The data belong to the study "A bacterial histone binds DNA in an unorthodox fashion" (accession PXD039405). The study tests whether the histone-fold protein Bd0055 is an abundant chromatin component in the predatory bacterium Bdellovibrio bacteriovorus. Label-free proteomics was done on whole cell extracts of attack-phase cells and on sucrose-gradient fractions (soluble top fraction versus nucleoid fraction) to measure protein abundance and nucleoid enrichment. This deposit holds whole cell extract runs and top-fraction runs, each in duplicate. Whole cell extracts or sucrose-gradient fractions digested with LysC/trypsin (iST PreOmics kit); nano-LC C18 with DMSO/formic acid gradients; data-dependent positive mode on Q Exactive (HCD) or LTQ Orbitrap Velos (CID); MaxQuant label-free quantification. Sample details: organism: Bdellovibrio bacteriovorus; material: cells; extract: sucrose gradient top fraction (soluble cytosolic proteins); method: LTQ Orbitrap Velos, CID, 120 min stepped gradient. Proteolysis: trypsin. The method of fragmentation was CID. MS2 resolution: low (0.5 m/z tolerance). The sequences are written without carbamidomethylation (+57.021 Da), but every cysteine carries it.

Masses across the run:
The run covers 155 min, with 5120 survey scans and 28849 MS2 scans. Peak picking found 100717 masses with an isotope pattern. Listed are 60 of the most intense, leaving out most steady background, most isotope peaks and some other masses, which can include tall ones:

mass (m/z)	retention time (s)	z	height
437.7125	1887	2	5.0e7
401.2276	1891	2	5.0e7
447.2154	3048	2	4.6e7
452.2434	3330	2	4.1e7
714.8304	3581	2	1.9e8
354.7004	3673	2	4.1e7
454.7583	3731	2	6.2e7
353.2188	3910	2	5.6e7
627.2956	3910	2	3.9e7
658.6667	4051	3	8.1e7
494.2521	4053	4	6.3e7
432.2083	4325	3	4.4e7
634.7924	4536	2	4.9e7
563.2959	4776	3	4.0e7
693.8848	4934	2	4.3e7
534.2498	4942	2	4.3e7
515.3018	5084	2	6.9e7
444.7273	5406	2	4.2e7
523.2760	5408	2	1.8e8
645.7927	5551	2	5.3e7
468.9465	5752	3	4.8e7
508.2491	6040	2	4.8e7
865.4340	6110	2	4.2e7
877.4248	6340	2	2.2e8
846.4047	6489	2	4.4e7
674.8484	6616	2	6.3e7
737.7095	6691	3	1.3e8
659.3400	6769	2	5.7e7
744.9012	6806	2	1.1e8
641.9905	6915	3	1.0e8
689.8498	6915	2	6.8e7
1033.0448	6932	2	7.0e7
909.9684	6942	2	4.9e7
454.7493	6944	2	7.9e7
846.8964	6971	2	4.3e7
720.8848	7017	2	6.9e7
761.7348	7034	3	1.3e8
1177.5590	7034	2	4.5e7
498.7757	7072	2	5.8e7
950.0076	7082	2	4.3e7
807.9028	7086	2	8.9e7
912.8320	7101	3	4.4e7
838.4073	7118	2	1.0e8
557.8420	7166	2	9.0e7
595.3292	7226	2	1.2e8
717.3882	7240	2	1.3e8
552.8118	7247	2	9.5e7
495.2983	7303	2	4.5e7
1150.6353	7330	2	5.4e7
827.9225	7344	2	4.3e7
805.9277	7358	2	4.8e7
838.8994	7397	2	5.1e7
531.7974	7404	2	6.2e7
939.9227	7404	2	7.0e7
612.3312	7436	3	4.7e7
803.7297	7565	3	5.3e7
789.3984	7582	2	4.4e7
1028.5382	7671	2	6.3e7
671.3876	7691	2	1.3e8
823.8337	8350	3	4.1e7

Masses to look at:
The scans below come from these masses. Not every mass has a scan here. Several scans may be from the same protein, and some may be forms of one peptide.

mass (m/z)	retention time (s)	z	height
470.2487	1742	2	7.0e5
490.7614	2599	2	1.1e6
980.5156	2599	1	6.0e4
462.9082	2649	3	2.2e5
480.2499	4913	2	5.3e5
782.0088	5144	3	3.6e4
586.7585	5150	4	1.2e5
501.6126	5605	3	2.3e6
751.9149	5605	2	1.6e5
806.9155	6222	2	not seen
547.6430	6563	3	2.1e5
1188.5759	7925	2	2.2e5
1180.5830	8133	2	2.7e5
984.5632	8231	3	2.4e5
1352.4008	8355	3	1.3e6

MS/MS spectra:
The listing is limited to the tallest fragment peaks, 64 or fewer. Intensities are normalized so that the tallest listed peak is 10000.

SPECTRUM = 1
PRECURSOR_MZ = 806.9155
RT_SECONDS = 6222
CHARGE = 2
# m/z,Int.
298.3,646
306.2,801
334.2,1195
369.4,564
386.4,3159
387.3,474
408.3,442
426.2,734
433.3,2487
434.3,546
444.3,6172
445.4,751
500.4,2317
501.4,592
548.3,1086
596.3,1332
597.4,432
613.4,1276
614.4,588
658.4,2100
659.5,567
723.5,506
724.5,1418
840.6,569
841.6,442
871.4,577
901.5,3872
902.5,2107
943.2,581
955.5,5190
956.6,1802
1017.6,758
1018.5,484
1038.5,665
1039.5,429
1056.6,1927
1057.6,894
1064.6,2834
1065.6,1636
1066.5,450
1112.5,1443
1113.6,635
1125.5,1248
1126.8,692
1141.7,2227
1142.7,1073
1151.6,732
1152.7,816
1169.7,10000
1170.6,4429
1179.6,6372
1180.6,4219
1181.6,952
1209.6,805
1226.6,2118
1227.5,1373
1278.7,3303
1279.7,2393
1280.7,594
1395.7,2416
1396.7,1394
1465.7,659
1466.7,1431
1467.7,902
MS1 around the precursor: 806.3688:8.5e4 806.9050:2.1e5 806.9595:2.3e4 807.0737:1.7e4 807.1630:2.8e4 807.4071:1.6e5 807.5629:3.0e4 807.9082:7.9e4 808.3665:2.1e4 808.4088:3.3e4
Assignment: RFYEIMDTIPEAK
P(correct): 90%
Competing matches: none found
Peak identities: 1169.7 b9, 444.3 y4, 955.5 b7, 1170.6 b9 isotope, 1395.7 b11, 500.4 y9-H2O²⁺, 1141.7 a9, 658.4 y6, 1056.6 b8, 956.6 b7 isotope, 1466.7 b12, 1396.7 b11 isotope, 596.3 b4, 1467.7 b12 isotope, 1057.6 b8 isotope, 1152.7 b9-NH3, 1017.6 y9, 445.4 y4 isotope, 426.2 y4-H2O, 1151.6 b9-H2O, 1038.5 b8-H2O, 840.6 b6, 659.5 y6 isotope, 1018.5 y9 isotope, 597.4 b4 isotope

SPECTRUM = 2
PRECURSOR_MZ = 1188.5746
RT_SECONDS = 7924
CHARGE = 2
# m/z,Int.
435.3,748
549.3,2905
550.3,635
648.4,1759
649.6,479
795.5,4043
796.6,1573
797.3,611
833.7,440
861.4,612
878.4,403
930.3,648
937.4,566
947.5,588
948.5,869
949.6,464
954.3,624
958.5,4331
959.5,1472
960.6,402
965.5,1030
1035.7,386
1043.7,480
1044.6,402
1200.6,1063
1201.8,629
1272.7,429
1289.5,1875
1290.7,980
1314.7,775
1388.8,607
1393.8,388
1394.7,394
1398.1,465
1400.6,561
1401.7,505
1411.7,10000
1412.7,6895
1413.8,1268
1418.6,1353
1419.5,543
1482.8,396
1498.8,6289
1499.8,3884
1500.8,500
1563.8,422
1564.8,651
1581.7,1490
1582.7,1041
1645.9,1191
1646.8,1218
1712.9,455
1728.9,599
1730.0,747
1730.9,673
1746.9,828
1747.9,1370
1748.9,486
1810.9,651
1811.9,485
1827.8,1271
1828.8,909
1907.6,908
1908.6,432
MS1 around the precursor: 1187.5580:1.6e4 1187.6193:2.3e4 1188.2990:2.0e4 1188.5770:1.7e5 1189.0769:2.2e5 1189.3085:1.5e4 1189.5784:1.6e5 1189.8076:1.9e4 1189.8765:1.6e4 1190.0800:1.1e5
Assignment: ILNECTM(+15.99)SPNIEYFVNFIR
P(correct): 99%
Competing matches: none found
Peak identities: 1411.7 y11, 1412.7 y11 isotope, 1498.8 y12, 958.5 y7, 795.5 y6, 1499.8 y12 isotope, 549.3 y4, 1289.5 b11, 648.4 y5, 796.6 y6 isotope, 1581.7 b13, 959.5 y7 isotope, 1418.6 b12, 1827.8 b15, 1646.8 y13 isotope, 1645.9 y13, 1200.6 y9, 1582.7 b13 isotope, 965.5 b8, 1290.7 b11 isotope, 1828.8 b15 isotope, 948.5 b8-NH3, 1746.9 y14, 1314.7 y10, 435.3 y3, 1564.8 b13-NH3, 1810.9 b15-NH3, 550.3 y4 isotope, 1201.8 y9 isotope, 861.4 b7-NH3, 947.5 b8-H2O, 937.4 a8, 1400.6 b12-H2O, 1419.5 b12 isotope, 1811.9 b15-NH3 isotope, 649.6 y5 isotope, 949.6 b8-NH3 isotope, 1272.7 b11-NH3, 1563.8 b13-H2O, 878.4 b7, 1394.7 y11-NH3, 1393.8 y11-H2O

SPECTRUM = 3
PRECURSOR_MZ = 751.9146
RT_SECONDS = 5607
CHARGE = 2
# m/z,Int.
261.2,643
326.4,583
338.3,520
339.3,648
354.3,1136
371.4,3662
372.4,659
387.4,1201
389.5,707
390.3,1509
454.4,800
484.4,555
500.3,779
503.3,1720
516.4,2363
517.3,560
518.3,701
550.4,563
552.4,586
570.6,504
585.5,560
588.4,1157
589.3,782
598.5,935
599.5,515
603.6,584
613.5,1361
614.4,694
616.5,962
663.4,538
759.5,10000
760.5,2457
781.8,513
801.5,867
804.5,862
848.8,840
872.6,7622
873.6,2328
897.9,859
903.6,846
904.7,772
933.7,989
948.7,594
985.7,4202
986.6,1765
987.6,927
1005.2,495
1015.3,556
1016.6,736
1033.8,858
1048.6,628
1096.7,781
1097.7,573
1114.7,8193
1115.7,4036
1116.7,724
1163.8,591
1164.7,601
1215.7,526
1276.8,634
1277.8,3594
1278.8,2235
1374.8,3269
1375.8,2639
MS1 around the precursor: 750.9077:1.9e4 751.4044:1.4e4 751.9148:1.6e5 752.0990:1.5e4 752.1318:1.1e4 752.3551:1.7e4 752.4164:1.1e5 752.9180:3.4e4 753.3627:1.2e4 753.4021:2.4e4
Assignment: KPYELLGGEEVLR
P(correct): 99%
Competing matches: none found
Peak identities: 759.5 y7, 1114.7 y10, 872.6 y8, 985.7 y9, 1115.7 y10 isotope, 371.4 b3-H2O or y7-H2O²⁺, 1277.8 y11, 1374.8 y12, 1375.8 y12 isotope, 760.5 y7 isotope, 516.4 y4, 873.6 y8 isotope, 1278.8 y11 isotope, 986.6 y9 isotope, 613.5 b5-H2O, 387.4 y3, 987.6 b9, 801.5 b7, 1096.7 y10-H2O, 500.3 b4-H2O, 1116.7 b10, 389.5 b3, 518.3 b4, 603.6 a5, 517.3 y4 isotope, 484.4 y9-H2O²⁺, 1215.7 b11

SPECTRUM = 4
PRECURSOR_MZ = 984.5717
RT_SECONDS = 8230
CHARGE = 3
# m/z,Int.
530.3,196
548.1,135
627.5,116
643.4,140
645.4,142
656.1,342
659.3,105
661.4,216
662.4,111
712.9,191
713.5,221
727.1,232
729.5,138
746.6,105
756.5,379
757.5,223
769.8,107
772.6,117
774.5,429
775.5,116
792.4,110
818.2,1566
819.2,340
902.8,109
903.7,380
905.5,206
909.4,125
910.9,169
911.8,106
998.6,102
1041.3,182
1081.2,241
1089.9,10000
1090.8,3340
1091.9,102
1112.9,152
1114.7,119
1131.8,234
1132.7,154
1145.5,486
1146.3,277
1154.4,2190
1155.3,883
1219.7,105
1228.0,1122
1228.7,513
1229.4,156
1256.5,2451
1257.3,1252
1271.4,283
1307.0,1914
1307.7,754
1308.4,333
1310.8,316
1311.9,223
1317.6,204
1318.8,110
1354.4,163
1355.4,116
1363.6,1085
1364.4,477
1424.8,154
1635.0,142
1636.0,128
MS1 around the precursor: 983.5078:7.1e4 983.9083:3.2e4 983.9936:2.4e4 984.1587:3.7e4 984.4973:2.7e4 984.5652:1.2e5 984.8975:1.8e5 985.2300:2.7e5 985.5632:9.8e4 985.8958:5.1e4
Assignment: ILLTGFEPFLGEPINPSQILLENIKR
P(correct): 90%
Competing matches: none found
Peak identities: 1089.9 y19²⁺, 1256.5 y22²⁺, 1154.4 y20²⁺, 1307.0 y23²⁺, 818.2 y14²⁺, 1228.0 y21²⁺, 1363.6 y24²⁺, 774.5 b7, 756.5 b7-H2O, 656.1 y11²⁺, 1310.8 y11, 1131.8 b10, 727.1 y19³⁺, 1311.9 y11 isotope, 757.5 b7-H2O isotope, 1317.6 b12, 1132.7 b10 isotope, 775.5 b7 isotope, 1318.8 b12 isotope

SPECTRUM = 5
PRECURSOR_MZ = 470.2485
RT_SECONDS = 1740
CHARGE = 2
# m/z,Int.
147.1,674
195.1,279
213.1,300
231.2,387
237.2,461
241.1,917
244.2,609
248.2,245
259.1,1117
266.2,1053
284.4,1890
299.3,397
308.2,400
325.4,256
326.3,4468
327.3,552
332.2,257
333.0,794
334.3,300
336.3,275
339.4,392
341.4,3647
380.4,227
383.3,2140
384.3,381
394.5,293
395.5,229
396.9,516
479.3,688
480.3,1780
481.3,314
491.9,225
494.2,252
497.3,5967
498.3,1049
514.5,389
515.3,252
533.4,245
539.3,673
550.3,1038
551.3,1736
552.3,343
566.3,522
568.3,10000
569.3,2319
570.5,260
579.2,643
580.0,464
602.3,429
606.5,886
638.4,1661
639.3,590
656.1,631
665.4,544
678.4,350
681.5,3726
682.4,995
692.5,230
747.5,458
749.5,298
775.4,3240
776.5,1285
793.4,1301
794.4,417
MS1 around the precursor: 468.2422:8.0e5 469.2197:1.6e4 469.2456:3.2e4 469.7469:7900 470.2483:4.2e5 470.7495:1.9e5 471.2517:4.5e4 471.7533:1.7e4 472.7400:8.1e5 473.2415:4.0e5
Assignment: EEIANVHK
P(correct): 99%
Competing matches: none found
Peak identities: 568.3 y5, 497.3 y4, 681.5 y6, 341.4 y6²⁺, 775.4 b7-H2O, 569.3 y5 isotope, 383.3 y3, 480.3 y4-NH3, 551.3 y5-NH3, 638.4 b6-H2O, 793.4 b7, 776.5 b7-H2O isotope, 259.1 b2, 266.2 y2-H2O, 498.3 y4 isotope, 550.3 y5-H2O, 682.4 y6 isotope, 241.1 b2-H2O, 479.3 y4-H2O, 147.1 y1, 539.3 b5-H2O, 794.4 b7 isotope, 231.2 a2, 384.3 y3 isotope, 552.3 y5-NH3 isotope, 481.3 y4-NH3 isotope

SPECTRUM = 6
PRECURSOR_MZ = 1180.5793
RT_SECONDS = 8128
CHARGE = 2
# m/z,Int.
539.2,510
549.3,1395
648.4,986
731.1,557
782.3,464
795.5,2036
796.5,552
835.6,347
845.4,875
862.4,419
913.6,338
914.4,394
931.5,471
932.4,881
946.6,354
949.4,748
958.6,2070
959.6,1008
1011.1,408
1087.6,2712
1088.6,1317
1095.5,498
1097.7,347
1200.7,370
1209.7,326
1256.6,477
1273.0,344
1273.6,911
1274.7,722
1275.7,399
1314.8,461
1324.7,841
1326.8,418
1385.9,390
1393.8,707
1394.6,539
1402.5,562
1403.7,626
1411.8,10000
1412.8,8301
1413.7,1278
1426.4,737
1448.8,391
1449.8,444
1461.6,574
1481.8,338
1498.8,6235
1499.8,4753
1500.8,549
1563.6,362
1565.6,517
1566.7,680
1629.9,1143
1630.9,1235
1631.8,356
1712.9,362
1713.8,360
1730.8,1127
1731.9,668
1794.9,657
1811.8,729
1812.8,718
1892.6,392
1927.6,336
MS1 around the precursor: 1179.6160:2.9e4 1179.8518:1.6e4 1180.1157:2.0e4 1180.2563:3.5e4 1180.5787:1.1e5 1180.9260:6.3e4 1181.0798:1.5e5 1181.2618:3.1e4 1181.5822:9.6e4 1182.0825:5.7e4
Compared with scan 2, the neutral mass is about 15.99 Da lighter. Shared peaks include that scan's y4, y5, y6, y7, y9, y10, y11 and y12. Moved by the same mass: that scan's b7 to 862.4, b8 to 949.4, b11 to 1273.6, b12 to 1402.5, b13 to 1565.6.
Assignment: ILNECTMSPNIEYFVNFIR
P(correct): 99%
Competing matches: none found
Peak identities: 1411.8 y11, 1412.8 y11 isotope, 1498.8 y12, 1499.8 y12 isotope, 1087.6 y8, 958.6 y7, 795.5 y6, 549.3 y4, 1088.6 y8 isotope, 1630.9 y13 isotope, 1629.9 y13, 1730.8 y14, 959.6 y7 isotope, 648.4 y5, 1273.6 b11, 932.4 b8-NH3, 845.4 b7-NH3, 949.4 b8, 1811.8 b15, 1274.7 b11 isotope, 1812.8 b15 isotope, 1393.8 y11-H2O, 1731.9 y14 isotope, 1794.9 b15-NH3, 1402.5 b12, 796.5 y6 isotope, 1565.6 b13, 1256.6 b11-NH3, 931.5 b8-H2O, 1314.8 y10, 862.4 b7, 1200.7 y9, 1481.8 y12-NH3

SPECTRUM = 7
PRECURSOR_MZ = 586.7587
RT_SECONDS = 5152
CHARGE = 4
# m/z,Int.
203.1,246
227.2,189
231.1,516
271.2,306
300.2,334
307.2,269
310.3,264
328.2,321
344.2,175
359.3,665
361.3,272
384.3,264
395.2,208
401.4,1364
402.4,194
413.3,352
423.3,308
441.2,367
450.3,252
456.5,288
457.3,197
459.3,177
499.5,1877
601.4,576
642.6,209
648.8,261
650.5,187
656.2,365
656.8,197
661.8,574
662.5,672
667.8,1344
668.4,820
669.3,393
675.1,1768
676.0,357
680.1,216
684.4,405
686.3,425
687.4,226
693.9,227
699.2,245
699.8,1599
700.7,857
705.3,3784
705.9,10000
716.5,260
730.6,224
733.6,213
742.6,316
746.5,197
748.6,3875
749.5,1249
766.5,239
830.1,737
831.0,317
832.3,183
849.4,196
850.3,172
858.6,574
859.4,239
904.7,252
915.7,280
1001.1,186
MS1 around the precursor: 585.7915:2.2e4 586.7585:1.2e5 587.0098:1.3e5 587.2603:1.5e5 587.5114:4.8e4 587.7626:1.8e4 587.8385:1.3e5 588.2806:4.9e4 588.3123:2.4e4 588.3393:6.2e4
Assignment: TEIGNNGYFM(+15.99)AYTHIGHDCK
P(correct): 95%
Competing matches: none found
Peak identities: 748.6 y12²⁺ or y19³⁺, 705.3 y18³⁺, 499.5 y12³⁺, 675.1 y11²⁺, 401.4 b4 or y10³⁺, 667.8 y17³⁺, 668.4 b7-H2O, 830.1 y13²⁺, 858.6 y14²⁺, 231.1 b2, 686.3 b7, 307.2 y2, 203.1 a2, 687.4 b7 isotope

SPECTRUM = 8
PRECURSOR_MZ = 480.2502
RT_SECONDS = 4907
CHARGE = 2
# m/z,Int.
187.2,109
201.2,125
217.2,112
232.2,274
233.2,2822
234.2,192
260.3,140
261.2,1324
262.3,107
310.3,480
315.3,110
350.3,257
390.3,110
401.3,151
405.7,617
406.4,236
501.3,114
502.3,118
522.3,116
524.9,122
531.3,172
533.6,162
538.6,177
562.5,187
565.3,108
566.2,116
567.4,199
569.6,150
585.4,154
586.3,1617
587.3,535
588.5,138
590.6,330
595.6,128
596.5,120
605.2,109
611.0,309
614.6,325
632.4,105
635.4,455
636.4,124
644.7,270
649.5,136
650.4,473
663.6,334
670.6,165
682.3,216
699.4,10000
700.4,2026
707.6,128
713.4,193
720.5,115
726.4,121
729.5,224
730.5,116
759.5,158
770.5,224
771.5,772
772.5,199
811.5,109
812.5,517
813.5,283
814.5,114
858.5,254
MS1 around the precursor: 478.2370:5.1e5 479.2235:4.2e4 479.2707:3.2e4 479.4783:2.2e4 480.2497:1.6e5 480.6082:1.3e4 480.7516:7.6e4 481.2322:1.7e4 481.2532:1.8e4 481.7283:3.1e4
Assignment: FIIM(+15.99)EYK
P(correct): 80%
Competing matches: none found
Peak identities: 699.4 y5, 233.2 a2, 700.4 y5 isotope, 586.3 y4, 261.2 b2, 587.3 y4 isotope, 812.5 y6, 310.3 y2, 650.4 b5, 813.5 b6, 350.3 y5²⁺, 682.3 y5-NH3, 814.5 b6 isotope

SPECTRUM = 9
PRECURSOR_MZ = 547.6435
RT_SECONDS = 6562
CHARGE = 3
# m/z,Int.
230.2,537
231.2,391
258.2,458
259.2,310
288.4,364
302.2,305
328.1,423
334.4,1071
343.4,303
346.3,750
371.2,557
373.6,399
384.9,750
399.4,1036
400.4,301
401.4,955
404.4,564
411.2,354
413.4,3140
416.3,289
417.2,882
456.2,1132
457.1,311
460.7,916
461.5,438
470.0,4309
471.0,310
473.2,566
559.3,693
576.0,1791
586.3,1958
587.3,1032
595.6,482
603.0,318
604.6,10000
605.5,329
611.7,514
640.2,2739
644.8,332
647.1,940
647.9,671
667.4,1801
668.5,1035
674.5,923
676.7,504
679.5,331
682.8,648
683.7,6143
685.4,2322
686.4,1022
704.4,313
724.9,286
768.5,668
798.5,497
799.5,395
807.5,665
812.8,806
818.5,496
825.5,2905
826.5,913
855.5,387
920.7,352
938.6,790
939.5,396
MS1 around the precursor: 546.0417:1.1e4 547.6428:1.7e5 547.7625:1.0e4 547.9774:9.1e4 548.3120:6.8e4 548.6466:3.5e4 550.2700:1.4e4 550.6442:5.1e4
Assignment: QFSAGIVLGTHEILR
P(correct): 99%
Competing matches: none found
Peak identities: 604.6 y11²⁺, 683.7 y13²⁺, 470.0 y8²⁺, 413.4 y7²⁺, 825.5 y7, 640.2 y12²⁺, 685.4 b7-H2O, 586.3 b6-H2O, 667.4 y5, 576.0 y10²⁺, 456.2 y13³⁺, 334.4 y5²⁺, 668.5 y5 isotope, 686.4 b7-H2O isotope, 401.4 y3, 674.5 y13-H2O²⁺, 826.5 y7 isotope, 417.2 b4-NH3, 938.6 y8, 768.5 y6, 473.2 b5-H2O, 798.5 b8-H2O, 939.5 y8 isotope, 855.5 b9-H2O, 288.4 y2, 416.3 b4-H2O

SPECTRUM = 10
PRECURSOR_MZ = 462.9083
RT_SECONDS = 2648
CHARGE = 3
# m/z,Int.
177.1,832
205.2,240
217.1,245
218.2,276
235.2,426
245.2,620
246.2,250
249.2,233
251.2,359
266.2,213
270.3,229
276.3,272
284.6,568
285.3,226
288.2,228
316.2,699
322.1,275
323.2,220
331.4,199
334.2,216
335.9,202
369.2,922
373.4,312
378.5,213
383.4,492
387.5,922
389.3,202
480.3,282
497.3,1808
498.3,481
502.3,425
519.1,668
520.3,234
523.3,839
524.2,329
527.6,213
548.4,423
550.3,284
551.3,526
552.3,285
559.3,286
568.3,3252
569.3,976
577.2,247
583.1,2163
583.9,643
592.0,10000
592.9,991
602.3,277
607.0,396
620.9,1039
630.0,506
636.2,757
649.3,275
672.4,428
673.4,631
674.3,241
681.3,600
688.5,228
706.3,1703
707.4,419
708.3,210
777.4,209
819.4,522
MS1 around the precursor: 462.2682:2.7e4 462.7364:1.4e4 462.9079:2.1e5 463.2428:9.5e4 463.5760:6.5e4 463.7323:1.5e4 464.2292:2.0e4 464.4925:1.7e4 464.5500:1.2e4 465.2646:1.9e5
Compared with scan 5, this peptide measures about 447.22 Da heavier. The peaks in common include scan 5's y4, y5 and y6. Moved by the same mass: scan 5's b2 to 706.3 (b6 here).
Assignment: GFSREEIANVHK
P(correct): 99%
Competing matches: none found
Peak identities: 592.0 y10²⁺, 568.3 y5, 583.1 y10-H2O²⁺, 497.3 y4, 706.3 b6, 620.9 b11²⁺, 569.3 y5 isotope, 177.1 a2, 681.3 y6, 551.3 y5-NH3, 819.4 b7, 498.3 y4 isotope, 707.4 b6 isotope, 559.3 b5-H2O, 550.3 y5-H2O, 480.3 y4-NH3, 205.2 b2, 266.2 y2-H2O

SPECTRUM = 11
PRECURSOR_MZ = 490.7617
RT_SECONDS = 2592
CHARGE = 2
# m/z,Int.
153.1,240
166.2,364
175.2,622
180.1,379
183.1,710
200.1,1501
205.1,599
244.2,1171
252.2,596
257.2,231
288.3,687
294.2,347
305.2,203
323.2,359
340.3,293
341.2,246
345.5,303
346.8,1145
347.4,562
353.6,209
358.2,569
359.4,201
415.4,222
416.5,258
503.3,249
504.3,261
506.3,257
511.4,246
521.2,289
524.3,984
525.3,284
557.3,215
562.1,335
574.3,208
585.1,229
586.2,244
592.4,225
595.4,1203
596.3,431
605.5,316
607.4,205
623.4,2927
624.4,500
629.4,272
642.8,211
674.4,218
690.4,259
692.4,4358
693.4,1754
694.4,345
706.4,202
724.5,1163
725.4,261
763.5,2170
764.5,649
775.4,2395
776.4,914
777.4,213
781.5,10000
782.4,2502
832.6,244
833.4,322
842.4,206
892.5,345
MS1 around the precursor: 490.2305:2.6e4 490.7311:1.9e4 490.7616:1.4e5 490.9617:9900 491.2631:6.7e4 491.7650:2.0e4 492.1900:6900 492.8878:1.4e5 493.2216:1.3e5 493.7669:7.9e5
Assignment: AQGTYATIR
P(correct): 99%
Competing matches: none found
Peak identities: 781.5 y7, 623.4 y5, 782.4 y7 isotope, 763.5 y7-H2O, 693.4 b7, 200.1 b2, 724.5 y6, 183.1 b2-NH3, 288.3 y2, 175.2 y1, 358.2 b4, 624.4 y5 isotope, 694.4 b7 isotope, 892.5 y8-NH3, 605.5 y5-H2O, 340.3 b4-H2O, 521.2 b5, 504.3 b5-NH3, 725.4 y6 isotope, 503.3 b5-H2O, 257.2 b3, 592.4 b6, 574.3 b6-H2O, 706.4 y6-H2O

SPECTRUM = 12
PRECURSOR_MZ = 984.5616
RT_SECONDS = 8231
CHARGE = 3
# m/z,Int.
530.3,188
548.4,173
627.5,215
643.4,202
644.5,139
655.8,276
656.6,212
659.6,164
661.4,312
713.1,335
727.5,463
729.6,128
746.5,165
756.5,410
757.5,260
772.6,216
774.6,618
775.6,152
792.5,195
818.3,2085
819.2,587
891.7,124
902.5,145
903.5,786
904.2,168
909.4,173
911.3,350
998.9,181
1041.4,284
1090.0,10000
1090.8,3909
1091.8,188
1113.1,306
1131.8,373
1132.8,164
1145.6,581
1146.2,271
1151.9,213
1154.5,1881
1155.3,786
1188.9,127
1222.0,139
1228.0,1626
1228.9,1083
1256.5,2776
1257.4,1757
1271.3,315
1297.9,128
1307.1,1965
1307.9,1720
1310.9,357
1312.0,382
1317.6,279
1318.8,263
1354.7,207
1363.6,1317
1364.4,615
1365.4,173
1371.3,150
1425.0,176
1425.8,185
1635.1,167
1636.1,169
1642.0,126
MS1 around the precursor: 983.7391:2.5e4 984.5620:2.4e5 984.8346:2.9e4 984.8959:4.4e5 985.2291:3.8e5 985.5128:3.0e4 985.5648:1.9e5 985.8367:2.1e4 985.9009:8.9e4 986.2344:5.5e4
Same precursor as scan 4 and at about the same time. Recurring here: that scan's y11, y14²⁺, y19²⁺, y20²⁺, y21²⁺, y22²⁺, y23²⁺ and y24²⁺.
Assignment: ILLTGFEPFLGEPINPSQILLENIKR
P(correct): 99%
Competing matches: none found
Peak identities: 1090.0 y19²⁺, 1256.5 y22²⁺, 818.3 y14²⁺, 1307.1 y23²⁺, 1154.5 y20²⁺, 1228.0 y21²⁺, 1363.6 y24²⁺, 774.6 b7, 756.5 b7-H2O, 1131.8 b10, 1310.9 y11, 911.3 y16²⁺, 713.1 y12²⁺, 1041.4 y18²⁺, 1317.6 b12, 1318.8 b12 isotope, 757.5 b7-H2O isotope, 772.6 y6, 627.5 b6-H2O, 1636.1 y14 isotope, 1635.1 y14, 1132.8 b10 isotope, 775.6 b7 isotope, 1642.0 b15

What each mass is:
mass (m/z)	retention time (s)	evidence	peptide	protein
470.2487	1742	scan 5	EEIANVHK	lpxA
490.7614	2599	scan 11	AQGTYATIR	lpxA
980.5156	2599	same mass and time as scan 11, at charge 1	AQGTYATIR	lpxA
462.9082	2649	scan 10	GFSREEIANVHK	lpxA
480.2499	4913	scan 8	FIIM(+15.99)EYK (uncertain)	-
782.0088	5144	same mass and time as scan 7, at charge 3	TEIGNNGYFM(+15.99)AYTHIGHDCK	lpxA
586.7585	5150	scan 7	TEIGNNGYFM(+15.99)AYTHIGHDCK	lpxA
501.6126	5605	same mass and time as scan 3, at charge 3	KPYELLGGEEVLR	Putative globin (Q6MJX8)
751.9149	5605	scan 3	KPYELLGGEEVLR	Putative globin (Q6MJX8)
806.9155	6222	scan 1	RFYEIMDTIPEAK	Putative globin (Q6MJX8)
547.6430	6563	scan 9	QFSAGIVLGTHEILR	Hypothetical membrane spanning protein (Q6MNN6)
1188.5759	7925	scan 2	ILNECTM(+15.99)SPNIEYFVNFIR	lpxA
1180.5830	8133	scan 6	ILNECTMSPNIEYFVNFIR	lpxA
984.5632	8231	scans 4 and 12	ILLTGFEPFLGEPINPSQILLENIKR	pcp
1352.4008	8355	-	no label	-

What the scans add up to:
- Scans 1 and 3: 2 peptides of Putative globin (Bd2638, Q6MJX8). These scans cover residues 6-18 and 23-35 of its 137 residues.
- Scans 2, 5, 6, 7, 10 and 11: 5 peptides of Acyl-UDP-N-acetylglucosamineO-acyltransferase (lpxA, Q6MMX7). These scans cover residues 110-129, 188-196, 207-218 and 237-255 of its 274 residues.